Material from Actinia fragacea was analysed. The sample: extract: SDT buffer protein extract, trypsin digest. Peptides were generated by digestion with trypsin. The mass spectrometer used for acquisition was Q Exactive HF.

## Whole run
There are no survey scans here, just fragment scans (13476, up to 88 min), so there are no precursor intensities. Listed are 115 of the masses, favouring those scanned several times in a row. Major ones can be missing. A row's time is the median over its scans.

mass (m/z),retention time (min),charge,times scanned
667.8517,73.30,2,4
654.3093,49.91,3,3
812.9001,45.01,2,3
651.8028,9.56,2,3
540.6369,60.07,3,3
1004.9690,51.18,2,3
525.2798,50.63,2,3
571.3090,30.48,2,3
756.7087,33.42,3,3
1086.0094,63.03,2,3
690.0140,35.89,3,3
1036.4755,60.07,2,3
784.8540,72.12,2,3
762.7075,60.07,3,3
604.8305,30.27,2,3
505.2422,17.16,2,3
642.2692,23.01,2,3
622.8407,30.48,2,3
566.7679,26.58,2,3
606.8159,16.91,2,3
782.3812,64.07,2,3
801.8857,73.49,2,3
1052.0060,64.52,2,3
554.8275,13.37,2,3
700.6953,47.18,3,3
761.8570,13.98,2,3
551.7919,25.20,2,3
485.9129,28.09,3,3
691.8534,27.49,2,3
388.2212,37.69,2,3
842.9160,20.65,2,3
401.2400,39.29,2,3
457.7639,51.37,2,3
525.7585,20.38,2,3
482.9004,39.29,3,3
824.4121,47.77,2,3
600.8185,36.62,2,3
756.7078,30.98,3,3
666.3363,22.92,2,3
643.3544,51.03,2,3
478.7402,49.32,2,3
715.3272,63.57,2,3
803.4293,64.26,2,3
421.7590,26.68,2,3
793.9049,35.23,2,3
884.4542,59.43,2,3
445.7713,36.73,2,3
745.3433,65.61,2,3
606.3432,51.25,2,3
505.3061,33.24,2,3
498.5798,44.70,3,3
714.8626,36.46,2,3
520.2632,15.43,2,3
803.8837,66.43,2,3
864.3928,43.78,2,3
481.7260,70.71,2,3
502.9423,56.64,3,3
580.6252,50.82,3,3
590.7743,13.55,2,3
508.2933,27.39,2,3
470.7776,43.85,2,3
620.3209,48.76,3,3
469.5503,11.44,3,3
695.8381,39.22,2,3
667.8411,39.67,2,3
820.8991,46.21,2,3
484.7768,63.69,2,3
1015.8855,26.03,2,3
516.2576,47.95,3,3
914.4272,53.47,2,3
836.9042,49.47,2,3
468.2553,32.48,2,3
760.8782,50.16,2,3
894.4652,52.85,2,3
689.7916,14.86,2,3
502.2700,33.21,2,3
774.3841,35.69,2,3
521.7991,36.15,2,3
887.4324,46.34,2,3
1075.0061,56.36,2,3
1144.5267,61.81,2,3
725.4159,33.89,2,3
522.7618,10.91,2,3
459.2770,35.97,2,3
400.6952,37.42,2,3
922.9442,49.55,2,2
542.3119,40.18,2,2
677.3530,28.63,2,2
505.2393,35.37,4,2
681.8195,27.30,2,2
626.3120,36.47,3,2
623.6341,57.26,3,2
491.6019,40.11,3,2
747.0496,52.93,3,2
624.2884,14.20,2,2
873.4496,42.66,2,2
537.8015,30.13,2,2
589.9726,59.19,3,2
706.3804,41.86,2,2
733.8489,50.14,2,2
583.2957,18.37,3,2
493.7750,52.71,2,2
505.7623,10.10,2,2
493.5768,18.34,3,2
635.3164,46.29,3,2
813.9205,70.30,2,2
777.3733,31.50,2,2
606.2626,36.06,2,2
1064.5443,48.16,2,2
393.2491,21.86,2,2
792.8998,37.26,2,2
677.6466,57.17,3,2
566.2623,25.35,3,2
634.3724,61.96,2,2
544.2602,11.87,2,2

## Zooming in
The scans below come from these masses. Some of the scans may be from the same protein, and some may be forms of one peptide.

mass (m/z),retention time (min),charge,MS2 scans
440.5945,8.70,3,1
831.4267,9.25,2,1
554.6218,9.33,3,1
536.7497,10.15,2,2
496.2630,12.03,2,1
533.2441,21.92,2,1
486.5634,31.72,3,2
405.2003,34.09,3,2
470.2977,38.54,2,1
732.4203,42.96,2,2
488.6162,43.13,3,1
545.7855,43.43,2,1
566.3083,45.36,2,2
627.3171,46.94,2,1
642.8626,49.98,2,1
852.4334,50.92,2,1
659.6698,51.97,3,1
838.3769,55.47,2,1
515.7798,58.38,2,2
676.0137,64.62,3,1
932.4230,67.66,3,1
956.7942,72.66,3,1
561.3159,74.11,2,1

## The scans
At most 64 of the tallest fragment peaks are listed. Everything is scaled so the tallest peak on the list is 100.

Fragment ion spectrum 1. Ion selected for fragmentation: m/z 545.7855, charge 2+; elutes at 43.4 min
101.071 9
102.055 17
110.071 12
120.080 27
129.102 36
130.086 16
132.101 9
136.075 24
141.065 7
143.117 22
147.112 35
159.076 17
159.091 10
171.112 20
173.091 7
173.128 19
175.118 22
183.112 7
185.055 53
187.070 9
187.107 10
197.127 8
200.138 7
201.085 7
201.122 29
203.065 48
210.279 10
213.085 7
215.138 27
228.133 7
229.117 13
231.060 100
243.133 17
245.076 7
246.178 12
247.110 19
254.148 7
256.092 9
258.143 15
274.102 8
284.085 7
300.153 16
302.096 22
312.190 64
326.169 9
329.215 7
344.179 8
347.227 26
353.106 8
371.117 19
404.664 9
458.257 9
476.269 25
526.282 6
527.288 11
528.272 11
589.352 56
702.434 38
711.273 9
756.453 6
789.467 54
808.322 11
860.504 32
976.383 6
Ranking:
1) DDASLLETVK [very strong, 99%]
Source protein: Protein LONG AFTER FAR-RED 3-like (LOC116297822, A0A6P8I2F3, Actinia tenebrosa)
Marked peaks:
101.071 9 ?
102.055 17 imm(E)
110.071 12 ?
120.080 27 ?
129.102 36 y1-H2O
130.086 16 y1-NH3
132.101 9 ?
136.075 24 ?
141.065 7 int(AS-H2O)
143.117 22 ?
147.112 35 y1
159.076 17 int(AS)
159.091 10 ?
171.112 20 ?
173.091 7 ?
173.128 19 int(SL-CO)
175.118 22 ?
183.112 7 int(SL-H2O)
185.055 53 ?
187.070 9 int(DA)
187.107 10 ?
197.127 8 ?
200.138 7 ?
201.085 7 ?
201.122 29 int(SL)
203.065 48 a2
210.279 10 ?
213.085 7 ?
215.138 27 int(LE-CO)
228.133 7 ?
229.117 13 ?
231.060 100 b2
243.133 17 int(LE)
245.076 7 ?
246.178 12 y2
247.110 19 ?
254.148 7 ?
256.092 9 ?
258.143 15 ?
274.102 8 a3
284.085 7 b3-H2O
300.153 16 ?
302.096 22 b3
312.190 64 ?
326.169 9 int(LET-H2O)
329.215 7 y3-H2O
344.179 8 int(LET)
347.227 26 y3
353.106 8 ?
371.117 19 b4-H2O
404.664 9 ?
458.257 9 y4-H2O
476.269 25 y4
526.282 6 ?
527.288 11 ?
528.272 11 ?
589.352 56 y5
702.434 38 y6
711.273 9 ?
756.453 6 ?
789.467 54 y7
808.322 11 ?
860.504 32 y8
976.383 6 ?

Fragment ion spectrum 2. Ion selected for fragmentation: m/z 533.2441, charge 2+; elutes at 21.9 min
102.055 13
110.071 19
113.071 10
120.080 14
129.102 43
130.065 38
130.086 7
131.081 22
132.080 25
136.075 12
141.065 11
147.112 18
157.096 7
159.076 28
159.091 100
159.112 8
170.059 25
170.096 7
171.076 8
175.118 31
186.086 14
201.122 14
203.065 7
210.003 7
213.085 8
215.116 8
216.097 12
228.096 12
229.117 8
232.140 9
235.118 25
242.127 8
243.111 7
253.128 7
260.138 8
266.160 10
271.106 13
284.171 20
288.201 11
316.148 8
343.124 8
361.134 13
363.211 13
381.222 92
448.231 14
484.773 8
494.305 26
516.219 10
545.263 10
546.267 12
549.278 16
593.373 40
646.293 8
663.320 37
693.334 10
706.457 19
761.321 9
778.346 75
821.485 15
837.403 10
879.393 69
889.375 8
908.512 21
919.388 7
Ranking:
1) WTDNTC(cam)IR [very strong, 99%]
Source protein: Metalloendopeptidase (LOC116298933, A0A6P8I607, Actinia tenebrosa)
Marked peaks:
102.055 13 ?
110.071 19 ?
113.071 10 ?
120.080 14 ?
129.102 43 ?
130.065 38 ?
130.086 7 ?
131.081 22 ?
132.080 25 ?
136.075 12 ?
141.065 11 ?
147.112 18 ?
157.096 7 ?
159.076 28 ?
159.091 100 imm(W)
159.112 8 ?
170.059 25 ?
170.096 7 ?
171.076 8 ?
175.118 31 y1
186.086 14 ?
201.122 14 ?
203.065 7 ?
210.003 7 ?
213.085 8 ?
215.116 8 ?
216.097 12 ?
228.096 12 ?
229.117 8 ?
232.140 9 ?
235.118 25 ?
242.127 8 ?
243.111 7 ?
253.128 7 ?
260.138 8 a2
266.160 10 ?
271.106 13 ?
284.171 20 ?
288.201 11 y2
316.148 8 ?
343.124 8 ?
361.134 13 ?
363.211 13 ?
381.222 92 ?
448.231 14 y3
484.773 8 ?
494.305 26 ?
516.219 10 ?
545.263 10 ?
546.267 12 ?
549.278 16 y4
593.373 40 ?
646.293 8 y5-NH3
663.320 37 y5
693.334 10 ?
706.457 19 ?
761.321 9 y6-NH3
778.346 75 y6
821.485 15 ?
837.403 10 ?
879.393 69 y7
889.375 8 ?
908.512 21 ?
919.388 7 ?

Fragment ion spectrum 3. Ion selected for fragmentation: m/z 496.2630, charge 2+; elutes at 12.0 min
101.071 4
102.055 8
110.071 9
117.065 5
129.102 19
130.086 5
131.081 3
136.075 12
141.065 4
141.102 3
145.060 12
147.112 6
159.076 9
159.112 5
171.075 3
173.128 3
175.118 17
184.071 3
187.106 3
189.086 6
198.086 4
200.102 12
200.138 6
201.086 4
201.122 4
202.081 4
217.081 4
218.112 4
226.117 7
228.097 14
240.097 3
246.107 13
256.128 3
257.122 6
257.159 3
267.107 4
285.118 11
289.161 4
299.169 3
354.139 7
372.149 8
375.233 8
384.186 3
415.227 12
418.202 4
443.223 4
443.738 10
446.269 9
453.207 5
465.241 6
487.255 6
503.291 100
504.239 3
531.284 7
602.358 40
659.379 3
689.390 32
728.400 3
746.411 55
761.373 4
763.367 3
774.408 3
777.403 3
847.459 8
Ranking:
1) SGTGSVGATVR [very strong, 99%]
Source protein: phosphoglucomutase (alpha-D-glucose-1,6-bisphosphate-dependent) (LOC116307973, A0A6P8J8R7, Actinia tenebrosa)
Marked peaks:
101.071 4 ?
102.055 8 ?
110.071 9 ?
117.065 5 a2
129.102 19 ?
130.086 5 ?
131.081 3 int(GT-CO)
136.075 12 ?
141.065 4 int(GT-H2O)
141.102 3 ?
145.060 12 b2
147.112 6 ?
159.076 9 int(GT)
159.112 5 int(SV-CO)
171.075 3 ?
173.128 3 int(TV-CO)
175.118 17 y1
184.071 3 ?
187.106 3 int(SV)
189.086 6 ?
198.086 4 ?
200.102 12 ?
200.138 6 ?
201.086 4 ?
201.122 4 int(TV)
202.081 4 ?
217.081 4 ?
218.112 4 a3
226.117 7 ?
228.097 14 b3-H2O
240.097 3 ?
246.107 13 b3
256.128 3 ?
257.122 6 ?
257.159 3 y2-NH3
267.107 4 ?
285.118 11 b4-H2O
289.161 4 ?
299.169 3 ?
354.139 7 ?
372.149 8 b5-H2O
375.233 8 y3
384.186 3 ?
415.227 12 y9-H2O 2+
418.202 4 ?
443.223 4 ?
443.738 10 y10-H2O 2+
446.269 9 y4
453.207 5 ?
465.241 6 ?
487.255 6 precursor-H2O 2+
503.291 100 y5
504.239 3 ?
531.284 7 ?
602.358 40 y6
659.379 3 ?
689.390 32 y7
728.400 3 y8-H2O
746.411 55 y8
761.373 4 ?
763.367 3 ?
774.408 3 ?
777.403 3 ?
847.459 8 y9

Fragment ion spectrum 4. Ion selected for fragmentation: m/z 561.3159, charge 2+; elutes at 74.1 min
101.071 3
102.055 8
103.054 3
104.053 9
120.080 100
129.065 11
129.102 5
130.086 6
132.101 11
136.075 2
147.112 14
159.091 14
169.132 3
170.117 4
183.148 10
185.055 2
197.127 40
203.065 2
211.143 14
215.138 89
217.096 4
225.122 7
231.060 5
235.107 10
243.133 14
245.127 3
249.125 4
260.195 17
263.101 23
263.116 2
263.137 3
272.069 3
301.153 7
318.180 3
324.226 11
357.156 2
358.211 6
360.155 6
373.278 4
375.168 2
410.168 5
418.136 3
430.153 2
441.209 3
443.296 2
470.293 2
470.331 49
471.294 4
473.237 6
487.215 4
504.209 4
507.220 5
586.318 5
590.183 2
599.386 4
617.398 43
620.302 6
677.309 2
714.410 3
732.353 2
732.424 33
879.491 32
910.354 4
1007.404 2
Ranking:
1) EIFDFPLLK [very strong, 99%]
Source protein: phosphoglucomutase (alpha-D-glucose-1,6-bisphosphate-dependent) (LOC116307973, A0A6P8J8R7, Actinia tenebrosa)
Marked peaks:
101.071 3 ?
102.055 8 a1
103.054 3 ?
104.053 9 ?
120.080 100 imm(F)
129.065 11 ?
129.102 5 y1-H2O
130.086 6 y1-NH3
132.101 11 ?
136.075 2 ?
147.112 14 y1
159.091 14 ?
169.132 3 ?
170.117 4 ?
183.148 10 int(PL-CO)
185.055 2 ?
197.127 40 ?
203.065 2 ?
211.143 14 int(PL)
215.138 89 a2
217.096 4 ?
225.122 7 b2-H2O
231.060 5 ?
235.107 10 int(FD-CO)
243.133 14 b2
245.127 3 int(FP)
249.125 4 ?
260.195 17 y2
263.101 23 int(FD)
263.116 2 ?
263.137 3 ?
272.069 3 ?
301.153 7 ?
318.180 3 ?
324.226 11 int(PLL)
357.156 2 ?
358.211 6 int(FPL)
360.155 6 int(DFP)
373.278 4 y3
375.168 2 ?
410.168 5 int(FDF)
418.136 3 ?
430.153 2 ?
441.209 3 ?
443.296 2 ?
470.293 2 ?
470.331 49 y4
471.294 4 int(FPLL)
473.237 6 int(DFPL)
487.215 4 b4-H2O
504.209 4 ?
507.220 5 int(FDFP)
586.318 5 ?
590.183 2 ?
599.386 4 ?
617.398 43 y5
620.302 6 ?
677.309 2 ?
714.410 3 y6-H2O
732.353 2 ?
732.424 33 y6
879.491 32 y7
910.354 4 ?
1007.404 2 ?

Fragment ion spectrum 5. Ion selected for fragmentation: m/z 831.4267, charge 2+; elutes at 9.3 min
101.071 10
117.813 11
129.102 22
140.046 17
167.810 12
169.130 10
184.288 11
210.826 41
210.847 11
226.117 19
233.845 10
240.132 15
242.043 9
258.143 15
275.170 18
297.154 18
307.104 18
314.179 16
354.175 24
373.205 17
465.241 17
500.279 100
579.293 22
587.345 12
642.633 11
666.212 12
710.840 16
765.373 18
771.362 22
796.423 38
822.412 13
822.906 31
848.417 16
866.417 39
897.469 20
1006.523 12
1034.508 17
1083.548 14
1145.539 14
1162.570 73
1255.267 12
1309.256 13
Ranking:
1) KGQHQWTPAQPQQK [very strong, 99%]
Source protein: Phosphatidylinositol-binding clathrin assembly protein LAP-like (LOC116291322, A0A6P8HNZ9, Actinia tenebrosa)
Marked peaks:
101.071 10 imm(Q)
117.813 11 ?
129.102 22 y1-H2O
140.046 17 ?
167.810 12 ?
169.130 10 ?
184.288 11 ?
210.826 41 ?
210.847 11 ?
226.117 19 int(QP)
233.845 10 ?
240.132 15 ?
242.043 9 ?
258.143 15 y2-NH3
275.170 18 y2
297.154 18 b3-NH3
307.104 18 ?
314.179 16 b3
354.175 24 int(QPQ)
373.205 17 ?
465.241 17 ?
500.279 100 y4
579.293 22 b5
587.345 12 ?
642.633 11 ?
666.212 12 ?
710.840 16 ?
765.373 18 b6
771.362 22 ?
796.423 38 y7
822.412 13 precursor-H2O 2+
822.906 31 precursor-NH3 2+
848.417 16 b7-H2O
866.417 39 b7
897.469 20 y8
1006.523 12 ?
1034.508 17 b9
1083.548 14 y9
1145.539 14 b10-NH3
1162.570 73 b10
1255.267 12 ?
1309.256 13 ?

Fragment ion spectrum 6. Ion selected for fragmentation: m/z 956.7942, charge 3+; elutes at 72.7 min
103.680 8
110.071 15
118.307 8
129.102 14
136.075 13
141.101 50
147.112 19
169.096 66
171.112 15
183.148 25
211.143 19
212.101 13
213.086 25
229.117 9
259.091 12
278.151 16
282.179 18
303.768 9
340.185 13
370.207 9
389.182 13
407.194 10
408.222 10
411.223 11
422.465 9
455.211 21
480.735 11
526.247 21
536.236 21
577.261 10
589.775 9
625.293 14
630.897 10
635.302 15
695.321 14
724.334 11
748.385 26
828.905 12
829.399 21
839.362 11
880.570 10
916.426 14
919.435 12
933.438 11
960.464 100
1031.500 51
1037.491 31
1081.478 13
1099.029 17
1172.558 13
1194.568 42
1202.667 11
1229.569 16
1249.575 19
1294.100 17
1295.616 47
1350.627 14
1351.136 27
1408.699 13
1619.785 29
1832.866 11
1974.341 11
Ranking:
1) APLEDFGGLHPDPNLTYAPDLVEEMK [very strong, 99%]
Source protein: phosphoglucomutase (alpha-D-glucose-1,6-bisphosphate-dependent) (LOC116307973, A0A6P8J8R7, Actinia tenebrosa)
Marked peaks:
103.680 8 ?
110.071 15 imm(H)
118.307 8 ?
129.102 14 y1-H2O
136.075 13 imm(Y)
141.101 50 a2
147.112 19 y1
169.096 66 b2
171.112 15 int(GL)
183.148 25 int(PL-CO)
211.143 19 int(PL)
212.101 13 int(PN)
213.086 25 int(PD)
229.117 9 int(DL)
259.091 12 int(EE)
278.151 16 y2
282.179 18 b3
303.768 9 ?
340.185 13 int(PLE)
370.207 9 ?
389.182 13 y3-H2O
407.194 10 y3
408.222 10 ?
411.223 11 b4
422.465 9 ?
455.211 21 int(PLED)
480.735 11 y8 2+
526.247 21 b5
536.236 21 y4
577.261 10 ?
589.775 9 ?
625.293 14 b12 2+
630.897 10 ?
635.302 15 y5
695.321 14 ?
724.334 11 ?
748.385 26 y6
828.905 12 b16-H2O 2+
829.399 21 b16-NH3 2+
839.362 11 ?
880.570 10 ?
916.426 14 y16 2+
919.435 12 b17 2+
933.438 11 ?
960.464 100 y8
1031.500 51 y9
1037.491 31 b10
1081.478 13 ?
1099.029 17 ?
1172.558 13 ?
1194.568 42 y10
1202.667 11 ?
1229.569 16 y22 2+
1249.575 19 b12
1294.100 17 y23 2+
1295.616 47 y11
1350.627 14 y24 2+
1351.136 27 y24 2+ 13C
1408.699 13 y12
1619.785 29 y14
1832.866 11 ?
1974.341 11 ?

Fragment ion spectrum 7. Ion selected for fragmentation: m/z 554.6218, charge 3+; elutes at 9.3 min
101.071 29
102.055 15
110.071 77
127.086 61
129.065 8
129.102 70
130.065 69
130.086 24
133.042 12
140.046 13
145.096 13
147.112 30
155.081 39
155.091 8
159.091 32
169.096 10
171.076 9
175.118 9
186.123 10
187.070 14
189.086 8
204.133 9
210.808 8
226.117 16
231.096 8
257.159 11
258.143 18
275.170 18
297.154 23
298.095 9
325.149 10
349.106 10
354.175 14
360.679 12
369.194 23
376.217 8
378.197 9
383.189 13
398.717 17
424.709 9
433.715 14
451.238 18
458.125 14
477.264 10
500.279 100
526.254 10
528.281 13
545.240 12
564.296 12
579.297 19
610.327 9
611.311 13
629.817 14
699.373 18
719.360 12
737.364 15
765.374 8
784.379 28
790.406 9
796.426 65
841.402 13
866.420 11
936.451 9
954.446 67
The same neutral mass as scan 5, in a different charge state and at about the same time. Recurring here: that scan's b5, b6, b7, y2, y4 and y7.
Ranking:
1) KGQHQWTPAQPQQK [very strong, 99%]
Source protein: Phosphatidylinositol-binding clathrin assembly protein LAP-like (LOC116291322, A0A6P8HNZ9, Actinia tenebrosa)
Marked peaks:
101.071 29 imm(Q)
102.055 15 ?
110.071 77 imm(H)
127.086 61 ?
129.065 8 ?
129.102 70 y1-H2O
130.065 69 ?
130.086 24 y1-NH3
133.042 12 ?
140.046 13 ?
145.096 13 ?
147.112 30 y1
155.081 39 ?
155.091 8 ?
159.091 32 imm(W)
169.096 10 b2-NH3
171.076 9 ?
175.118 9 ?
186.123 10 b2
187.070 14 ?
189.086 8 ?
204.133 9 ?
210.808 8 ?
226.117 16 int(QP)
231.096 8 ?
257.159 11 y2-H2O
258.143 18 y2-NH3
275.170 18 y2
297.154 23 b3-NH3
298.095 9 ?
325.149 10 ?
349.106 10 ?
354.175 14 int(QPQ)
360.679 12 ?
369.194 23 ?
376.217 8 ?
378.197 9 ?
383.189 13 b6 2+
398.717 17 y7 2+
424.709 9 b7-H2O 2+
433.715 14 b7 2+
451.238 18 b4
458.125 14 ?
477.264 10 ?
500.279 100 y4
526.254 10 ?
528.281 13 ?
545.240 12 ?
564.296 12 ?
579.297 19 b5
610.327 9 ?
611.311 13 y5-NH3
629.817 14 ?
699.373 18 y6
719.360 12 ?
737.364 15 ?
765.374 8 b6
784.379 28 ?
790.406 9 ?
796.426 65 y7
841.402 13 ?
866.420 11 b7
936.451 9 ?
954.446 67 ?

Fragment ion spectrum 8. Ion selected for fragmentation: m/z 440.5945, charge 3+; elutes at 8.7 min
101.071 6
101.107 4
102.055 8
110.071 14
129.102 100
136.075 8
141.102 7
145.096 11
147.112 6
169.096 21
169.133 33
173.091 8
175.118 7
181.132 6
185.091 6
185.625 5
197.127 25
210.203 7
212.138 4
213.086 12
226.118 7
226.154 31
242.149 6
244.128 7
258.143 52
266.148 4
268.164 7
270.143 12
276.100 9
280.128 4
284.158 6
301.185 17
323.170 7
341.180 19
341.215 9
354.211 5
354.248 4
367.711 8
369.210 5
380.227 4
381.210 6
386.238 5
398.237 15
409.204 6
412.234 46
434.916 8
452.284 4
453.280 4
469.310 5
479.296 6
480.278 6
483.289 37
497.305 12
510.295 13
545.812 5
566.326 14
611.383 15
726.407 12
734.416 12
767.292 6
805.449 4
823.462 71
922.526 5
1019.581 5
Ranking:
1) KTAPVPDKPKPAA [very strong, 99%]
Source protein: Adenylyl cyclase-associated protein (LOC116292297, A0A6P8HGA7, Actinia tenebrosa)
Marked peaks:
101.071 6 ?
101.107 4 a1
102.055 8 ?
110.071 14 ?
129.102 100 ?
136.075 8 ?
141.102 7 int(AP-CO)
145.096 11 int(TA-CO)
147.112 6 ?
169.096 21 int(AP)
169.133 33 int(PV-CO)
173.091 8 int(TA)
175.118 7 ?
181.132 6 ?
185.091 6 int(PD-CO)
185.625 5 ?
197.127 25 int(PV)
210.203 7 ?
212.138 4 b2-H2O
213.086 12 int(PD)
226.118 7 ?
226.154 31 int(KP)
242.149 6 y5 2+
244.128 7 int(DK)
258.143 52 y3
266.148 4 ?
268.164 7 int(APV)
270.143 12 int(TAP)
276.100 9 ?
280.128 4 ?
284.158 6 b3-NH3
301.185 17 b3
323.170 7 ?
341.180 19 int(PDK)
341.215 9 ?
354.211 5 ?
354.248 4 int(KPK)
367.711 8 ?
369.210 5 y4-NH3
380.227 4 b4-H2O
381.210 6 b4-NH3
386.238 5 y4
398.237 15 b4
409.204 6 int(PVPD)
412.234 46 y8 2+
434.916 8 precursor-NH3 3+
452.284 4 ?
453.280 4 ?
469.310 5 a5
479.296 6 b5-H2O
480.278 6 b5-NH3
483.289 37 y5
497.305 12 b5
510.295 13 y10 2+
545.812 5 y11 2+
566.326 14 int(PDKPK)
611.383 15 y6
726.407 12 y7
734.416 12 ?
767.292 6 ?
805.449 4 y8-H2O
823.462 71 y8
922.526 5 y9
1019.581 5 y10

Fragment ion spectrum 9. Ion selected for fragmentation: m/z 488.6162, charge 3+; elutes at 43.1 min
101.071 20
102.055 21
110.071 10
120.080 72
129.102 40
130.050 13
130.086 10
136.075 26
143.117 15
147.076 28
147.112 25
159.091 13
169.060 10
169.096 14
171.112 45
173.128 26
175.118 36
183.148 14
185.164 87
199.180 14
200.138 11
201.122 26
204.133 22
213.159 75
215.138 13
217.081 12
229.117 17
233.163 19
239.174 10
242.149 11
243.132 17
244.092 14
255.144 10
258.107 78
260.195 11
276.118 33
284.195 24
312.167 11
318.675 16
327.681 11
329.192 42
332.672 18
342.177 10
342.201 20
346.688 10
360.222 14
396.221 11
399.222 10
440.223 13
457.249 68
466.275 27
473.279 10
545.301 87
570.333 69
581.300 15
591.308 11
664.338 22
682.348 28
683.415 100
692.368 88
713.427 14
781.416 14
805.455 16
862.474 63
Ranking:
1) APLGQNTVLLQGPR [very strong, 99%]
Source protein: 60S ribosomal protein L18-like (LOC116304908, A0A6P8IWZ8, Actinia tenebrosa)
Marked peaks:
101.071 20 imm(Q)
102.055 21 ?
110.071 10 ?
120.080 72 ?
129.102 40 ?
130.050 13 ?
130.086 10 ?
136.075 26 ?
143.117 15 ?
147.076 28 ?
147.112 25 ?
159.091 13 ?
169.060 10 ?
169.096 14 b2
171.112 45 ?
173.128 26 ?
175.118 36 y1
183.148 14 ?
185.164 87 ?
199.180 14 ?
200.138 11 ?
201.122 26 ?
204.133 22 ?
213.159 75 ?
215.138 13 ?
217.081 12 ?
229.117 17 ?
233.163 19 ?
239.174 10 ?
242.149 11 ?
243.132 17 ?
244.092 14 ?
255.144 10 y2-NH3
258.107 78 ?
260.195 11 ?
276.118 33 ?
284.195 24 ?
312.167 11 y3-NH3
318.675 16 ?
327.681 11 ?
329.192 42 y3
332.672 18 ?
342.177 10 ?
342.201 20 ?
346.688 10 ?
360.222 14 ?
396.221 11 int(PLGQ)
399.222 10 ?
440.223 13 y4-NH3
457.249 68 y4
466.275 27 ?
473.279 10 ?
545.301 87 ?
570.333 69 y5
581.300 15 b6
591.308 11 ?
664.338 22 b7-H2O
682.348 28 b7
683.415 100 y6
692.368 88 ?
713.427 14 ?
781.416 14 b8
805.455 16 ?
862.474 63 ?

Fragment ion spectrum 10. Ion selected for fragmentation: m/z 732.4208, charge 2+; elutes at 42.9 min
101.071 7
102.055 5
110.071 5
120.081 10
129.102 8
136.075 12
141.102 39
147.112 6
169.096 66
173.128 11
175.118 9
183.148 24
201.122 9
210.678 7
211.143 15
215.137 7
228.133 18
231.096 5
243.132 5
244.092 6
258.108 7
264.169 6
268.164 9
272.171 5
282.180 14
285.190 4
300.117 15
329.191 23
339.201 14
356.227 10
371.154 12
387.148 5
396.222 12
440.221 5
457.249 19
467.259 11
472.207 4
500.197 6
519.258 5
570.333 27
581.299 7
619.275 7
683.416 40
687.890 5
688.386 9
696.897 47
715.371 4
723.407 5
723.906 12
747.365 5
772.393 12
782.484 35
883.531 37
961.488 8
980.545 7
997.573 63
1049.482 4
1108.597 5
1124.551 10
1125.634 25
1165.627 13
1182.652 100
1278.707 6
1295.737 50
Same neutral mass as scan 9, in a different charge state and at about the same time. Recurring here: scan 9's b2, b6, y1, y3, y4, y5 and y6.
Ranking:
1) APLGQNTVLLQGPR [very strong, 99%]
Source protein: 60S ribosomal protein L18-like (LOC116304908, A0A6P8IWZ8, Actinia tenebrosa)
Marked peaks:
101.071 7 imm(Q)
102.055 5 ?
110.071 5 ?
120.081 10 ?
129.102 8 ?
136.075 12 ?
141.102 39 a2
147.112 6 ?
169.096 66 b2
173.128 11 int(TV-CO)
175.118 9 y1
183.148 24 int(PL-CO)
201.122 9 int(TV)
210.678 7 ?
211.143 15 int(PL)
215.137 7 ?
228.133 18 ?
231.096 5 ?
243.132 5 ?
244.092 6 ?
258.108 7 ?
264.169 6 b3-H2O
268.164 9 int(PLG)
272.171 5 y2
282.180 14 b3
285.190 4 ?
300.117 15 ?
329.191 23 y3
339.201 14 b4
356.227 10 ?
371.154 12 ?
387.148 5 ?
396.222 12 int(PLGQ)
440.221 5 y4-NH3
457.249 19 y4
467.259 11 b5
472.207 4 ?
500.197 6 ?
519.258 5 ?
570.333 27 y5
581.299 7 b6
619.275 7 ?
683.416 40 y6
687.890 5 y13-H2O 2+
688.386 9 y13-NH3 2+
696.897 47 y13 2+
715.371 4 ?
723.407 5 precursor-H2O 2+
723.906 12 precursor-NH3 2+
747.365 5 ?
772.393 12 ?
782.484 35 y7
883.531 37 y8
961.488 8 ?
980.545 7 y9-NH3
997.573 63 y9
1049.482 4 ?
1108.597 5 y10-NH3
1124.551 10 ?
1125.634 25 y10
1165.627 13 y11-NH3
1182.652 100 y11
1278.707 6 y12-NH3
1295.737 50 y12

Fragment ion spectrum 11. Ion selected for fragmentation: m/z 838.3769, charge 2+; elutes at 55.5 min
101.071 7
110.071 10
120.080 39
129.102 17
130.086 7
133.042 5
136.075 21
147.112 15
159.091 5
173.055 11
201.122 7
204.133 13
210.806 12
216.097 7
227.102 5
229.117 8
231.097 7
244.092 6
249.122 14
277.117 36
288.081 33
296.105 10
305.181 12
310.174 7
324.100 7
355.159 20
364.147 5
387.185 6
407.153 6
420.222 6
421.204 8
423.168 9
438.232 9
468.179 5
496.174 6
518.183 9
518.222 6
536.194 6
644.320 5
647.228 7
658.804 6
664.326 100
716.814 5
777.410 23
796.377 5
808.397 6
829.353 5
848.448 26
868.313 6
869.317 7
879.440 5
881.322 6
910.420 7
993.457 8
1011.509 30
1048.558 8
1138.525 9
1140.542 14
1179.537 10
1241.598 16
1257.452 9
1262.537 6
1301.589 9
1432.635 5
Ranking:
1) DGDFTEYALPEQYK [very strong, 99%]
Source protein: Adenylyl cyclase-associated protein (LOC116292297, A0A6P8HGA7, Actinia tenebrosa)
Marked peaks:
101.071 7 imm(Q)
110.071 10 ?
120.080 39 imm(F)
129.102 17 y1-H2O
130.086 7 y1-NH3
133.042 5 ?
136.075 21 imm(Y)
147.112 15 y1
159.091 5 ?
173.055 11 b2
201.122 7 ?
204.133 13 ?
210.806 12 ?
216.097 7 ?
227.102 5 int(PE)
229.117 8 ?
231.097 7 int(TE)
244.092 6 ?
249.122 14 int(FT)
277.117 36 ?
288.081 33 b3
296.105 10 ?
305.181 12 ?
310.174 7 y2
324.100 7 ?
355.159 20 int(PEQ)
364.147 5 int(DFT)
387.185 6 ?
407.153 6 ?
420.222 6 y3-H2O
421.204 8 y3-NH3
423.168 9 ?
438.232 9 y3
468.179 5 ?
496.174 6 ?
518.183 9 b5-H2O
518.222 6 int(PEQY)
536.194 6 b5
644.320 5 ?
647.228 7 b6-H2O
658.804 6 ?
664.326 100 y5
716.814 5 ?
777.410 23 y6
796.377 5 ?
808.397 6 ?
829.353 5 ?
848.448 26 y7
868.313 6 ?
869.317 7 ?
879.440 5 ?
881.322 6 b8-H2O
910.420 7 ?
993.457 8 ?
1011.509 30 y8
1048.558 8 ?
1138.525 9 ?
1140.542 14 y9
1179.537 10 ?
1241.598 16 y10
1257.452 9 ?
1262.537 6 ?
1301.589 9 ?
1432.635 5 ?

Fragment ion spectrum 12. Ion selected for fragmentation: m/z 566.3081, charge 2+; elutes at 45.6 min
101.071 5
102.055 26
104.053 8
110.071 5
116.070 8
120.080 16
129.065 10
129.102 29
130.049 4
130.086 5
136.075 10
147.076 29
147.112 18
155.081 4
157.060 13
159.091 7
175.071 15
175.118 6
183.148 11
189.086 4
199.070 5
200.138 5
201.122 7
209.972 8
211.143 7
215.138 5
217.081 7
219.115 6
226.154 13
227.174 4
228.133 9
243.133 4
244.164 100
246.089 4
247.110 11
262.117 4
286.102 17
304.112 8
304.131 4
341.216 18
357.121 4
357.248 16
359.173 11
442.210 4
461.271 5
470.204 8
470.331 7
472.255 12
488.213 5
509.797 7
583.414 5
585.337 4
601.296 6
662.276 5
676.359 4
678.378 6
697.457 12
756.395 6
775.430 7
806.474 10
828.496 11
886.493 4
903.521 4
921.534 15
Ranking:
1) SSEMNILIPK [very strong, 99%]
Source protein: Adenylyl cyclase-associated protein (LOC116292297, A0A6P8HGA7, Actinia tenebrosa)
Marked peaks:
101.071 5 ?
102.055 26 imm(E)
104.053 8 imm(M)
110.071 5 ?
116.070 8 ?
120.080 16 ?
129.065 10 ?
129.102 29 y1-H2O
130.049 4 ?
130.086 5 y1-NH3
136.075 10 ?
147.076 29 a2
147.112 18 y1
155.081 4 ?
157.060 13 b2-H2O
159.091 7 ?
175.071 15 b2
175.118 6 ?
183.148 11 int(IP-CO)
189.086 4 int(SE-CO)
199.070 5 int(SE-H2O)
200.138 5 int(NI-CO)
201.122 7 ?
209.972 8 ?
211.143 7 int(IP)
215.138 5 ?
217.081 7 int(SE)
219.115 6 ?
226.154 13 y2-H2O
227.174 4 int(IL)
228.133 9 int(NI)
243.133 4 ?
244.164 100 y2
246.089 4 int(MN)
247.110 11 ?
262.117 4 ?
286.102 17 b3-H2O
304.112 8 b3
304.131 4 ?
341.216 18 int(NIL)
357.121 4 ?
357.248 16 y3
359.173 11 int(MNI)
442.210 4 ?
461.271 5 ?
470.204 8 ?
470.331 7 y4
472.255 12 int(MNIL)
488.213 5 int(EMNI)
509.797 7 ?
583.414 5 y5
585.337 4 ?
601.296 6 ?
662.276 5 b6
676.359 4 ?
678.378 6 ?
697.457 12 y6
756.395 6 ?
775.430 7 ?
806.474 10 ?
828.496 11 y7
886.493 4 ?
903.521 4 ?
921.534 15 ?

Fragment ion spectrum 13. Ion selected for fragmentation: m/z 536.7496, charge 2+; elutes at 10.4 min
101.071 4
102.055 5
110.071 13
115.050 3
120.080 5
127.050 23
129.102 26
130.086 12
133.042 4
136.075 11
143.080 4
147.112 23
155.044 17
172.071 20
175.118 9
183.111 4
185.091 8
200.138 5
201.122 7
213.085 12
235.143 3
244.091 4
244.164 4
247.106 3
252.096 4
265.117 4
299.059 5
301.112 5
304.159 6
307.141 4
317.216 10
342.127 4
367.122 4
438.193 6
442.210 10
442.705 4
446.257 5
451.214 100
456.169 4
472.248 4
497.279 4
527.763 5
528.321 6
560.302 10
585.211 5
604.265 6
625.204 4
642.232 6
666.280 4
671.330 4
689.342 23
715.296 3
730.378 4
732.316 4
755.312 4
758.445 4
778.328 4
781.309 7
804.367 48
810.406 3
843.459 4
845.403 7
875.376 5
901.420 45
Ranking:
1) GNPDENEGIK [very strong, 99%]
Source protein: Metalloendopeptidase (LOC116298933, A0A6P8I607, Actinia tenebrosa)
Marked peaks:
101.071 4 ?
102.055 5 imm(E)
110.071 13 ?
115.050 3 ?
120.080 5 ?
127.050 23 ?
129.102 26 y1-H2O
130.086 12 y1-NH3
133.042 4 ?
136.075 11 ?
143.080 4 ?
147.112 23 y1
155.044 17 b2-NH3
172.071 20 b2
175.118 9 ?
183.111 4 ?
185.091 8 int(PD-CO)
200.138 5 ?
201.122 7 ?
213.085 12 int(PD)
235.143 3 ?
244.091 4 int(EN)
244.164 4 ?
247.106 3 ?
252.096 4 b3-NH3
265.117 4 ?
299.059 5 ?
301.112 5 int(NEG)
304.159 6 ?
307.141 4 ?
317.216 10 y3
342.127 4 int(PDE)
367.122 4 b4-NH3
438.193 6 ?
442.210 10 y8-H2O 2+
442.705 4 y8-NH3 2+
446.257 5 y4
451.214 100 y8 2+
456.169 4 int(NPDE)
472.248 4 ?
497.279 4 ?
527.763 5 ?
528.321 6 ?
560.302 10 y5
585.211 5 int(PDENE)
604.265 6 ?
625.204 4 ?
642.232 6 int(PDENEG)
666.280 4 ?
671.330 4 y6-H2O
689.342 23 y6
715.296 3 ?
730.378 4 ?
732.316 4 ?
755.312 4 ?
758.445 4 ?
778.328 4 ?
781.309 7 ?
804.367 48 y7
810.406 3 ?
843.459 4 ?
845.403 7 ?
875.376 5 ?
901.420 45 y8

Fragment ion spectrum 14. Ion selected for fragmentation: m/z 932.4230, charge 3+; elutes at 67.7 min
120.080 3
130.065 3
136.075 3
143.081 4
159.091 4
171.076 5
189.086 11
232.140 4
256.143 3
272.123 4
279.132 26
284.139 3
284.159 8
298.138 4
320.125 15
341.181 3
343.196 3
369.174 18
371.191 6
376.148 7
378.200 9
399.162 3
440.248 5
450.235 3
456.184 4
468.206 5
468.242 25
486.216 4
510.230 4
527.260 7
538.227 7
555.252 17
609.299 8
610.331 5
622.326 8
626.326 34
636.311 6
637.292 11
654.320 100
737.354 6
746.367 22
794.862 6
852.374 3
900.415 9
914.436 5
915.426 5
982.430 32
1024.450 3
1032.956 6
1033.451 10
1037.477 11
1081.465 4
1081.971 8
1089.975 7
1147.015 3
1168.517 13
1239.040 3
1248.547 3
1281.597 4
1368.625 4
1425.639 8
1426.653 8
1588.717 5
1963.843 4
Ranking:
1) STIDSLNTPYDYGSIMHYDATAFGR [very strong, 99%]
Source protein: Metalloendopeptidase (LOC116298933, A0A6P8I607, Actinia tenebrosa)
Marked peaks:
120.080 3 imm(F)
130.065 3 ?
136.075 3 imm(Y)
143.081 4 ?
159.091 4 ?
171.076 5 b2-H2O
189.086 11 b2
232.140 4 y2
256.143 3 ?
272.123 4 ?
279.132 26 ?
284.139 3 ?
284.159 8 b3-H2O
298.138 4 ?
320.125 15 ?
341.181 3 ?
343.196 3 ?
369.174 18 y7 2+
371.191 6 ?
376.148 7 int(PYD)
378.200 9 ?
399.162 3 ?
440.248 5 ?
450.235 3 ?
456.184 4 ?
468.206 5 ?
468.242 25 ?
486.216 4 b5-H2O
510.230 4 y9-H2O 2+
527.260 7 ?
538.227 7 ?
555.252 17 ?
609.299 8 ?
610.331 5 ?
622.326 8 y6
626.326 34 ?
636.311 6 ?
637.292 11 ?
654.320 100 ?
737.354 6 y7
746.367 22 ?
794.862 6 y14 2+
852.374 3 y15 2+
900.415 9 y8
914.436 5 ?
915.426 5 ?
982.430 32 y17 2+
1024.450 3 y18-NH3 2+
1032.956 6 y18 2+
1033.451 10 y18 2+ 13C
1037.477 11 y9
1081.465 4 y19-NH3 2+
1081.971 8 y19-NH3 2+ 13C
1089.975 7 y19 2+
1147.015 3 ?
1168.517 13 y10
1239.040 3 y22-NH3 2+
1248.547 3 ?
1281.597 4 y11
1368.625 4 y12
1425.639 8 y13
1426.653 8 y13 13C
1588.717 5 y14
1963.843 4 y17

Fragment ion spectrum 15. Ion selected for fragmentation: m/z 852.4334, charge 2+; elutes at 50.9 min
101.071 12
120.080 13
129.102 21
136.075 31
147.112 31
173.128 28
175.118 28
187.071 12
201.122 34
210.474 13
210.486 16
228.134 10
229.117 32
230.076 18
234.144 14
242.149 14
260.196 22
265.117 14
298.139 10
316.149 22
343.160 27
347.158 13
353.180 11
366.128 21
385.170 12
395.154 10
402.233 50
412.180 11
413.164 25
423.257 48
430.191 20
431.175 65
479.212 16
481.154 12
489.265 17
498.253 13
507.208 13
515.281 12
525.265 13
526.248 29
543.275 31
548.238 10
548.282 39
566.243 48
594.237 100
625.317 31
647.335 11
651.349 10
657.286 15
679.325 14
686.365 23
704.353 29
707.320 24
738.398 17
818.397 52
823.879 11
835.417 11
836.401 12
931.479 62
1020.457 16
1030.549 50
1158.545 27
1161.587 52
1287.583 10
Ranking:
1) SLDNLMVINGGTSPASK [very strong, 99%]
Source protein: Phosphatidylinositol-binding clathrin assembly protein LAP-like (LOC116291322, A0A6P8HNZ9, Actinia tenebrosa)
Marked peaks:
101.071 12 ?
120.080 13 ?
129.102 21 y1-H2O
136.075 31 ?
147.112 31 y1
173.128 28 a2
175.118 28 ?
187.071 12 ?
201.122 34 b2
210.474 13 ?
210.486 16 ?
228.134 10 ?
229.117 32 ?
230.076 18 ?
234.144 14 y2
242.149 14 ?
260.196 22 ?
265.117 14 ?
298.139 10 b3-H2O
316.149 22 b3
343.160 27 int(LDN)
347.158 13 ?
353.180 11 ?
366.128 21 ?
385.170 12 ?
395.154 10 ?
402.233 50 y4
412.180 11 b4-H2O
413.164 25 b4-NH3
423.257 48 ?
430.191 20 b4
431.175 65 ?
479.212 16 ?
481.154 12 ?
489.265 17 y5
498.253 13 ?
507.208 13 ?
515.281 12 a5
525.265 13 b5-H2O
526.248 29 b5-NH3
543.275 31 b5
548.238 10 ?
548.282 39 ?
566.243 48 ?
594.237 100 ?
625.317 31 ?
647.335 11 y7
651.349 10 ?
657.286 15 b6-NH3
679.325 14 ?
686.365 23 ?
704.353 29 y8
707.320 24 ?
738.398 17 ?
818.397 52 y9
823.879 11 ?
835.417 11 ?
836.401 12 ?
931.479 62 y10
1020.457 16 ?
1030.549 50 y11
1158.545 27 ?
1161.587 52 y12
1287.583 10 ?

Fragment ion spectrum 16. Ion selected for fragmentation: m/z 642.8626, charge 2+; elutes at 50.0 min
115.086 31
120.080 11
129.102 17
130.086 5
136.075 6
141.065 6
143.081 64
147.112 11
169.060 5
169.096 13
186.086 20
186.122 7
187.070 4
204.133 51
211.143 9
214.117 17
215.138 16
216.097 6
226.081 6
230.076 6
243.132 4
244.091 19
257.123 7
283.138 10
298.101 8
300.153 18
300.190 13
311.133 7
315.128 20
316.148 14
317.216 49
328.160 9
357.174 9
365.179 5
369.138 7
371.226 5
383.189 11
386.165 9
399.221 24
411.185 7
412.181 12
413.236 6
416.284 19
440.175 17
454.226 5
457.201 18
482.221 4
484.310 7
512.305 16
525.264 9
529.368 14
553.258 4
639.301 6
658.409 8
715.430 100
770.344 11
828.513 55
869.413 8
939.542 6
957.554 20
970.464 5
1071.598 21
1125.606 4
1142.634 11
Ranking:
1) AAANEIGELVIGK [very strong, 99%]
Source protein: phosphoglucomutase (alpha-D-glucose-1,6-bisphosphate-dependent) (LOC116307973, A0A6P8J8R7, Actinia tenebrosa)
Marked peaks:
115.086 31 a2
120.080 11 ?
129.102 17 y1-H2O
130.086 5 y1-NH3
136.075 6 ?
141.065 6 ?
143.081 64 b2
147.112 11 y1
169.060 5 int(GE-H2O)
169.096 13 ?
186.086 20 int(AN)
186.122 7 a3
187.070 4 int(GE)
204.133 51 y2
211.143 9 ?
214.117 17 b3
215.138 16 int(EI-CO)
216.097 6 int(NE-CO)
226.081 6 int(NE-H2O)
230.076 6 ?
243.132 4 int(EI)
244.091 19 int(NE)
257.123 7 int(AAN)
283.138 10 ?
298.101 8 ?
300.153 18 int(EIG)
300.190 13 y3-NH3
311.133 7 b4-NH3
315.128 20 int(ANE)
316.148 14 ?
317.216 49 y3
328.160 9 b4
357.174 9 int(NEI)
365.179 5 ?
369.138 7 ?
371.226 5 ?
383.189 11 ?
386.165 9 int(AANE)
399.221 24 int(GELV)
411.185 7 ?
412.181 12 ?
413.236 6 int(IGEL)
416.284 19 y4
440.175 17 b5-NH3
454.226 5 ?
457.201 18 b5
482.221 4 ?
484.310 7 ?
512.305 16 ?
525.264 9 ?
529.368 14 y5
553.258 4 b6-NH3
639.301 6 ?
658.409 8 y6
715.430 100 y7
770.344 11 ?
828.513 55 y8
869.413 8 ?
939.542 6 y9-H2O
957.554 20 y9
970.464 5 ?
1071.598 21 y10
1125.606 4 y11-NH3
1142.634 11 y11

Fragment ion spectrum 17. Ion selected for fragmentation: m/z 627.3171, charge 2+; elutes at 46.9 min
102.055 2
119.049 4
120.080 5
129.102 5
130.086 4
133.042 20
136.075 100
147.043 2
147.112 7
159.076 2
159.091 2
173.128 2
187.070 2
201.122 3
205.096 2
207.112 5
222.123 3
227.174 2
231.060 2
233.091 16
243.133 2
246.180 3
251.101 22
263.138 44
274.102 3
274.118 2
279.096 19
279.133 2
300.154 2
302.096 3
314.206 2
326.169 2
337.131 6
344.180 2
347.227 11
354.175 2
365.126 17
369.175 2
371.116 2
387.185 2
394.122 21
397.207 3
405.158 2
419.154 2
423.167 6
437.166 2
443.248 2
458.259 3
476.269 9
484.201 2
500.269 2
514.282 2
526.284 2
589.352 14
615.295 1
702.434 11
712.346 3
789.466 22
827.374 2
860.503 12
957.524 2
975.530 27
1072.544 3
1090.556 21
Compared with scan 1, the neutral mass is about 163.06 Da heavier. Recurring here: scan 1's y1, y2, y3, y4, y5, y6, y7 and y8. Moved by the same mass: scan 1's b2 to 394.122 (b3 here).
Ranking:
1) YDDASLLETVK [very strong, 99%]
Source protein: Protein LONG AFTER FAR-RED 3-like (LOC116297822, A0A6P8I2F3, Actinia tenebrosa)
Marked peaks:
102.055 2 imm(E)
119.049 4 ?
120.080 5 ?
129.102 5 y1-H2O
130.086 4 y1-NH3
133.042 20 ?
136.075 100 imm(Y)
147.043 2 ?
147.112 7 y1
159.076 2 int(AS)
159.091 2 ?
173.128 2 int(SL-CO)
187.070 2 int(DA)
201.122 3 int(SL)
205.096 2 ?
207.112 5 ?
222.123 3 ?
227.174 2 int(LL)
231.060 2 int(DD)
233.091 16 ?
243.133 2 int(LE)
246.180 3 y2
251.101 22 a2
263.138 44 ?
274.102 3 int(DAS)
274.118 2 ?
279.096 19 b2
279.133 2 ?
300.154 2 ?
302.096 3 int(DDA)
314.206 2 int(SLL)
326.169 2 int(LET-H2O)
337.131 6 ?
344.180 2 int(LET)
347.227 11 y3
354.175 2 ?
365.126 17 ?
369.175 2 ?
371.116 2 ?
387.185 2 int(DASL)
394.122 21 b3
397.207 3 ?
405.158 2 ?
419.154 2 ?
423.167 6 ?
437.166 2 ?
443.248 2 int(SLLE)
458.259 3 y4-H2O
476.269 9 y4
484.201 2 ?
500.269 2 ?
514.282 2 ?
526.284 2 ?
589.352 14 y5
615.295 1 ?
702.434 11 y6
712.346 3 ?
789.466 22 y7
827.374 2 ?
860.503 12 y8
957.524 2 y9-H2O
975.530 27 y9
1072.544 3 y10-H2O
1090.556 21 y10

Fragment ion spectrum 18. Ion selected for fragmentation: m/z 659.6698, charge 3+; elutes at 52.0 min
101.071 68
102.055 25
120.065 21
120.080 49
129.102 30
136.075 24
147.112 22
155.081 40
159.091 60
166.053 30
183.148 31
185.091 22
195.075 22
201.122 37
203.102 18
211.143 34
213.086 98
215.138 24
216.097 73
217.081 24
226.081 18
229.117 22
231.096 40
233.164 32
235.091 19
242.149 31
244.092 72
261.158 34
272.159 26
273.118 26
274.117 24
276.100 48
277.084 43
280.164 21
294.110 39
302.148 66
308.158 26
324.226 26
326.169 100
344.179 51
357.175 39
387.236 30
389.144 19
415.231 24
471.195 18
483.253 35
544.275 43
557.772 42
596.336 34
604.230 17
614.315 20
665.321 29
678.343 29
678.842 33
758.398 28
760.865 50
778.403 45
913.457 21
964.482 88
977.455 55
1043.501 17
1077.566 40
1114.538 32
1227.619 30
Ranking:
1) ETLLPGFIEPHQHAIQM(ox) [strong, 90%]
Source protein: Protein LONG AFTER FAR-RED 3-like (LOC116297822, A0A6P8I2F3, Actinia tenebrosa)
Marked peaks:
101.071 68 imm(Q)
102.055 25 a1
120.065 21 ?
120.080 49 imm(F)
129.102 30 ?
136.075 24 ?
147.112 22 ?
155.081 40 ?
159.091 60 ?
166.053 30 y1
183.148 31 ?
185.091 22 ?
195.075 22 ?
201.122 37 ?
203.102 18 a2
211.143 34 ?
213.086 98 b2-H2O
215.138 24 ?
216.097 73 ?
217.081 24 ?
226.081 18 ?
229.117 22 ?
231.096 40 b2
233.164 32 ?
235.091 19 ?
242.149 31 ?
244.092 72 ?
261.158 34 ?
272.159 26 ?
273.118 26 ?
274.117 24 ?
276.100 48 y2-H2O
277.084 43 y2-NH3
280.164 21 ?
294.110 39 y2
302.148 66 int(PGF)
308.158 26 ?
324.226 26 int(LLP)
326.169 100 b3-H2O
344.179 51 b3
357.175 39 ?
387.236 30 ?
389.144 19 ?
415.231 24 int(LPGF)
471.195 18 ?
483.253 35 ?
544.275 43 int(PGFIE)
557.772 42 ?
596.336 34 ?
604.230 17 ?
614.315 20 ?
665.321 29 ?
678.343 29 ?
678.842 33 ?
758.398 28 b7
760.865 50 y13 2+
778.403 45 ?
913.457 21 y8-CH4SO
964.482 88 ?
977.455 55 y8
1043.501 17 ?
1077.566 40 ?
1114.538 32 ?
1227.619 30 ?

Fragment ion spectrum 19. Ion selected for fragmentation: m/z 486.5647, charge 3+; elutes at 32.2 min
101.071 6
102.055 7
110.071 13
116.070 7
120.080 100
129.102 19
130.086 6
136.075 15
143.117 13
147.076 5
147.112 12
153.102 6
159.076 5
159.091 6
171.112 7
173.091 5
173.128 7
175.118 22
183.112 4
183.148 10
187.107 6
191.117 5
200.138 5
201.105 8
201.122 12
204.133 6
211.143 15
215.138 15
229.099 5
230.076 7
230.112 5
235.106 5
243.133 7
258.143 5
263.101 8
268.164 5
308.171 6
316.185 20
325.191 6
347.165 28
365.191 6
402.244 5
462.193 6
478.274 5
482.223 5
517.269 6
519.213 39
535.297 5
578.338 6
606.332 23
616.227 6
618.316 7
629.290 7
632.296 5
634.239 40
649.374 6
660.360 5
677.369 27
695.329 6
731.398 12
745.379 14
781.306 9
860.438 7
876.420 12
Ranking:
1) GIHGLGAAFDGDGDR [very strong, 99%]
Source protein: phosphoglucomutase (alpha-D-glucose-1,6-bisphosphate-dependent) (LOC116307973, A0A6P8J8R7, Actinia tenebrosa)
Marked peaks:
101.071 6 ?
102.055 7 ?
110.071 13 imm(H)
116.070 7 ?
120.080 100 imm(F)
129.102 19 ?
130.086 6 ?
136.075 15 ?
143.117 13 a2
147.076 5 ?
147.112 12 ?
153.102 6 b2-H2O
159.076 5 ?
159.091 6 ?
171.112 7 b2
173.091 5 ?
173.128 7 ?
175.118 22 y1
183.112 4 ?
183.148 10 ?
187.107 6 ?
191.117 5 ?
200.138 5 ?
201.105 8 ?
201.122 12 ?
204.133 6 ?
211.143 15 ?
215.138 15 ?
229.099 5 ?
230.076 7 int(GDG)
230.112 5 ?
235.106 5 int(FD-CO)
243.133 7 ?
258.143 5 ?
263.101 8 int(FD)
268.164 5 ?
308.171 6 b3
316.185 20 ?
325.191 6 ?
347.165 28 y3
365.191 6 b4
402.244 5 ?
462.193 6 y4
478.274 5 b5
482.223 5 ?
517.269 6 ?
519.213 39 y5
535.297 5 b6
578.338 6 a7
606.332 23 b7
616.227 6 y6-H2O
618.316 7 ?
629.290 7 ?
632.296 5 ?
634.239 40 y6
649.374 6 a8
660.360 5 ?
677.369 27 b8
695.329 6 ?
731.398 12 ?
745.379 14 ?
781.306 9 y7
860.438 7 ?
876.420 12 ?

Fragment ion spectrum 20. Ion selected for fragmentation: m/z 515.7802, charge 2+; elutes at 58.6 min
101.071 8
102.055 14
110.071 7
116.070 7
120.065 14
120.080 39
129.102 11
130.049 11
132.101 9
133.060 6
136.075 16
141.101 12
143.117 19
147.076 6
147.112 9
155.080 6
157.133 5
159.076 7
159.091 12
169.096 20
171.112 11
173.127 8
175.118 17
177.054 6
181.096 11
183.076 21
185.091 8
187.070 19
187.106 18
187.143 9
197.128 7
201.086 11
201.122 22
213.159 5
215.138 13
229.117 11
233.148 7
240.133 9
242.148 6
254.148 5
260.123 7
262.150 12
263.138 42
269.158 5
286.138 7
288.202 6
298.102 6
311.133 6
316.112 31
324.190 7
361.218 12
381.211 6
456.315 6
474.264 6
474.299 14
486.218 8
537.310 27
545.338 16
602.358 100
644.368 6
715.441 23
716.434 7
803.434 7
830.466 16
Ranking:
1) (ac)-SADLGALVSR [very strong, 99%]
Source protein: Adenylyl cyclase-associated protein (LOC116292297, A0A6P8HGA7, Actinia tenebrosa)
Marked peaks:
101.071 8 ?
102.055 14 a1
110.071 7 ?
116.070 7 ?
120.065 14 ?
120.080 39 ?
129.102 11 ?
130.049 11 b1
132.101 9 ?
133.060 6 ?
136.075 16 ?
141.101 12 ?
143.117 19 ?
147.076 6 ?
147.112 9 ?
155.080 6 ?
157.133 5 ?
159.076 7 ?
159.091 12 ?
169.096 20 ?
171.112 11 ?
173.127 8 ?
175.118 17 y1
177.054 6 ?
181.096 11 ?
183.076 21 b2-H2O
185.091 8 ?
187.070 19 ?
187.106 18 ?
187.143 9 ?
197.128 7 ?
201.086 11 b2
201.122 22 ?
213.159 5 ?
215.138 13 ?
229.117 11 ?
233.148 7 ?
240.133 9 ?
242.148 6 int(LGA)
254.148 5 ?
260.123 7 ?
262.150 12 y2
263.138 42 ?
269.158 5 ?
286.138 7 int(DLG)
288.202 6 ?
298.102 6 b3-H2O
311.133 6 ?
316.112 31 b3
324.190 7 ?
361.218 12 y3
381.211 6 ?
456.315 6 ?
474.264 6 ?
474.299 14 y4
486.218 8 b5
537.310 27 ?
545.338 16 y5
602.358 100 y6
644.368 6 ?
715.441 23 y7
716.434 7 ?
803.434 7 ?
830.466 16 y8

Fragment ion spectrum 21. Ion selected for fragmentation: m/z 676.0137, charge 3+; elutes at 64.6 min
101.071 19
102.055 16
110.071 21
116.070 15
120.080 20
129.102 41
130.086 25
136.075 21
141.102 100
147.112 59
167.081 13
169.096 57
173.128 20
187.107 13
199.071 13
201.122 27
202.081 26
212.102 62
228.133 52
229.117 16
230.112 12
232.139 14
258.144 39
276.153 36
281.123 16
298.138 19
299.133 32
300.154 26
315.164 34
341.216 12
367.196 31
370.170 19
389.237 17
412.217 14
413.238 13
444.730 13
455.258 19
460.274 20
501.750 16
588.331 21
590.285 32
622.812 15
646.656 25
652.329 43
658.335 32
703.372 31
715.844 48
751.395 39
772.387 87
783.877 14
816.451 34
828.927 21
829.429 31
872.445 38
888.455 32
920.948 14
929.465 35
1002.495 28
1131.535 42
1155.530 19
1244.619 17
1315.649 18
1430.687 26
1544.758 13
Ranking:
1) APNSLLDALENHYQALEK [very strong, 99%]
Source protein: Phosphatidylinositol-binding clathrin assembly protein LAP-like (LOC116291322, A0A6P8HNZ9, Actinia tenebrosa)
Marked peaks:
101.071 19 imm(Q)
102.055 16 imm(E)
110.071 21 imm(H)
116.070 15 ?
120.080 20 ?
129.102 41 y1-H2O
130.086 25 y1-NH3
136.075 21 imm(Y)
141.102 100 a2
147.112 59 y1
167.081 13 ?
169.096 57 b2
173.128 20 int(SL-CO)
187.107 13 ?
199.071 13 ?
201.122 27 int(SL)
202.081 26 int(NS)
212.102 62 int(PN)
228.133 52 ?
229.117 16 int(LD)
230.112 12 ?
232.139 14 ?
258.144 39 y2-H2O
276.153 36 y2
281.123 16 int(PNS-H2O)
298.138 19 ?
299.133 32 int(PNS)
300.154 26 int(LDA)
315.164 34 int(NSL)
341.216 12 ?
367.196 31 y6-H2O 2+
370.170 19 b4
389.237 17 y3
412.217 14 int(PNSL)
413.238 13 int(LLDA)
444.730 13 y7 2+
455.258 19 ?
460.274 20 y4
501.750 16 y8 2+
588.331 21 y5
590.285 32 ?
622.812 15 y10 2+
646.656 25 ?
652.329 43 y17 3+
658.335 32 y11 2+
703.372 31 ?
715.844 48 y12 2+
751.395 39 y6
772.387 87 y13 2+
783.877 14 b14 2+
816.451 34 ?
828.927 21 y14 2+
829.429 31 y14 2+ 13C
872.445 38 y15 2+
888.455 32 y7
920.948 14 y16-NH3 2+
929.465 35 y16 2+
1002.495 28 y8
1131.535 42 y9
1155.530 19 ?
1244.619 17 y10
1315.649 18 y11
1430.687 26 y12
1544.758 13 ?

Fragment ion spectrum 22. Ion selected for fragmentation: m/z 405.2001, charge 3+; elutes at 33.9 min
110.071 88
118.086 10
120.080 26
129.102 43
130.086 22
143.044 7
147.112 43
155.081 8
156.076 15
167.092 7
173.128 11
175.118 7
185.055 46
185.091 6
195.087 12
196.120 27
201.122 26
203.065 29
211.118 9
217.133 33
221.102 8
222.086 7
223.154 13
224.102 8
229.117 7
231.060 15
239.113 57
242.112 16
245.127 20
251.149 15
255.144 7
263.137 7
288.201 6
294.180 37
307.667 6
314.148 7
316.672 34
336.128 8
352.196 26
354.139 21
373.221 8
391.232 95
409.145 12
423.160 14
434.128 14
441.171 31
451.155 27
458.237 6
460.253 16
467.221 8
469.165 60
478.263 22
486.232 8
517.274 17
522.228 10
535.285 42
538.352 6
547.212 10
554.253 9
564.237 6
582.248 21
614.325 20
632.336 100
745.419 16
Ranking: unknown

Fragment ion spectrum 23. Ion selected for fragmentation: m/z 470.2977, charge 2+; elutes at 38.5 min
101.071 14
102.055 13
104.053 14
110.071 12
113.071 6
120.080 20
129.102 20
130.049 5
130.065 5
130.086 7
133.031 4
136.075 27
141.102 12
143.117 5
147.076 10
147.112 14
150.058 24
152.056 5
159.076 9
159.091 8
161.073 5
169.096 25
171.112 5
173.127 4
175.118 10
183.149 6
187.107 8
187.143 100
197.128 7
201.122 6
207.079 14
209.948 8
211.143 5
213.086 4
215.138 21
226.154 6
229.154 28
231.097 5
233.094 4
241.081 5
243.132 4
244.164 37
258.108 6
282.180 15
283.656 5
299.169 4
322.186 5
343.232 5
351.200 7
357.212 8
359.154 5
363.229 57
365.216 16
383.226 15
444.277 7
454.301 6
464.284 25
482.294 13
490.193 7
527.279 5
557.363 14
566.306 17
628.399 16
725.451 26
Ranking:
1) TIPAITVPK [very strong, 99%]
Source protein: Phosphatidylinositol-binding clathrin assembly protein LAP-like (LOC116291322, A0A6P8HNZ9, Actinia tenebrosa)
Marked peaks:
101.071 14 ?
102.055 13 ?
104.053 14 ?
110.071 12 ?
113.071 6 ?
120.080 20 ?
129.102 20 y1-H2O
130.049 5 ?
130.065 5 ?
130.086 7 y1-NH3
133.031 4 ?
136.075 27 ?
141.102 12 int(PA-CO)
143.117 5 ?
147.076 10 ?
147.112 14 y1
150.058 24 ?
152.056 5 ?
159.076 9 ?
159.091 8 ?
161.073 5 ?
169.096 25 int(PA)
171.112 5 ?
173.127 4 int(TV-CO)
175.118 10 ?
183.149 6 int(IP-CO)
187.107 8 ?
187.143 100 a2
197.128 7 b2-H2O
201.122 6 int(TV)
207.079 14 ?
209.948 8 ?
211.143 5 int(IP)
213.086 4 ?
215.138 21 b2
226.154 6 y2-H2O
229.154 28 ?
231.097 5 ?
233.094 4 ?
241.081 5 ?
243.132 4 ?
244.164 37 y2
258.108 6 ?
282.180 15 int(IPA)
283.656 5 ?
299.169 4 ?
322.186 5 ?
343.232 5 y3
351.200 7 ?
357.212 8 ?
359.154 5 ?
363.229 57 y7 2+
365.216 16 b4-H2O
383.226 15 b4
444.277 7 y4
454.301 6 ?
464.284 25 ?
482.294 13 int(PAITV)
490.193 7 ?
527.279 5 ?
557.363 14 y5
566.306 17 ?
628.399 16 y6
725.451 26 y7

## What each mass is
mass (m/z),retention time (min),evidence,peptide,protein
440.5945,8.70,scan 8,KTAPVPDKPKPAA,Adenylyl cyclase-associated protein (A0A6P8HGA7)
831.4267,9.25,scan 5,KGQHQWTPAQPQQK,Phosphatidylinositol-binding clathrin assembly protein LAP-like (A0A6P8HNZ9)
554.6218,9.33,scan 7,KGQHQWTPAQPQQK,Phosphatidylinositol-binding clathrin assembly protein LAP-like (A0A6P8HNZ9)
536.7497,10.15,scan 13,GNPDENEGIK,Metalloendopeptidase (A0A6P8I607)
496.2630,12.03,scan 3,SGTGSVGATVR,"phosphoglucomutase (alpha-D-glucose-1,6-bisphosphate-dependent) (A0A6P8J8R7)"
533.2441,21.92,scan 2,WTDNTC(cam)IR,Metalloendopeptidase (A0A6P8I607)
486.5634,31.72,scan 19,GIHGLGAAFDGDGDR,"phosphoglucomutase (alpha-D-glucose-1,6-bisphosphate-dependent) (A0A6P8J8R7)"
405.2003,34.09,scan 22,unassigned,-
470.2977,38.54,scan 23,TIPAITVPK,Phosphatidylinositol-binding clathrin assembly protein LAP-like (A0A6P8HNZ9)
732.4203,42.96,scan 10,APLGQNTVLLQGPR,60S ribosomal protein L18-like (A0A6P8IWZ8)
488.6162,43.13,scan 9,APLGQNTVLLQGPR,60S ribosomal protein L18-like (A0A6P8IWZ8)
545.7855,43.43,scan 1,DDASLLETVK,Protein LONG AFTER FAR-RED 3-like (A0A6P8I2F3)
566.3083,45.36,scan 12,SSEMNILIPK,Adenylyl cyclase-associated protein (A0A6P8HGA7)
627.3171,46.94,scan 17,YDDASLLETVK,Protein LONG AFTER FAR-RED 3-like (A0A6P8I2F3)
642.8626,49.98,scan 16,AAANEIGELVIGK,"phosphoglucomutase (alpha-D-glucose-1,6-bisphosphate-dependent) (A0A6P8J8R7)"
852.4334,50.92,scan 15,SLDNLMVINGGTSPASK,Phosphatidylinositol-binding clathrin assembly protein LAP-like (A0A6P8HNZ9)
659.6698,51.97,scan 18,ETLLPGFIEPHQHAIQM(ox),Protein LONG AFTER FAR-RED 3-like (A0A6P8I2F3)
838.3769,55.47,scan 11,DGDFTEYALPEQYK,Adenylyl cyclase-associated protein (A0A6P8HGA7)
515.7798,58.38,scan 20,(ac)-SADLGALVSR,Adenylyl cyclase-associated protein (A0A6P8HGA7)
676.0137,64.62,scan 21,APNSLLDALENHYQALEK,Phosphatidylinositol-binding clathrin assembly protein LAP-like (A0A6P8HNZ9)
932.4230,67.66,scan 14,STIDSLNTPYDYGSIMHYDATAFGR,Metalloendopeptidase (A0A6P8I607)
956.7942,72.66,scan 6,APLEDFGGLHPDPNLTYAPDLVEEMK,"phosphoglucomutase (alpha-D-glucose-1,6-bisphosphate-dependent) (A0A6P8J8R7)"
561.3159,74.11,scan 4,EIFDFPLLK,"phosphoglucomutase (alpha-D-glucose-1,6-bisphosphate-dependent) (A0A6P8J8R7)"

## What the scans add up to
- Scans 1, 17 and 18: 3 peptides of Protein LONG AFTER FAR-RED 3-like (LOC116297822, A0A6P8I2F3, Actinia tenebrosa). These scans cover residues 59-75 and 346-356 of its 570 residues.
- Scans 2, 13 and 14: 3 peptides of Metalloendopeptidase (LOC116298933, A0A6P8I607, Actinia tenebrosa). These scans cover residues 17-26, 95-102 and 190-214 of its 334 residues.
- Scans 3, 4, 6, 16 and 19: 5 peptides of phosphoglucomutase (alpha-D-glucose-1,6-bisphosphate-dependent) (LOC116307973, A0A6P8J8R7, Actinia tenebrosa). These scans cover residues 77-89, 198-206, 252-277, 279-293 and 509-519 of its 566 residues.
- Scans 5, 7, 15, 21 and 23: 4 peptides of Phosphatidylinositol-binding clathrin assembly protein LAP-like (LOC116291322, A0A6P8HNZ9, Actinia tenebrosa). These scans cover residues 268-285, 296-304 and 523-553 of its 642 residues.
- Scans 8, 11, 12 and 20: 4 peptides of Adenylyl cyclase-associated protein (LOC116292297, A0A6P8HGA7, Actinia tenebrosa). These scans cover residues 2-11, 279-291, 421-430 and 432-445 of its 461 residues.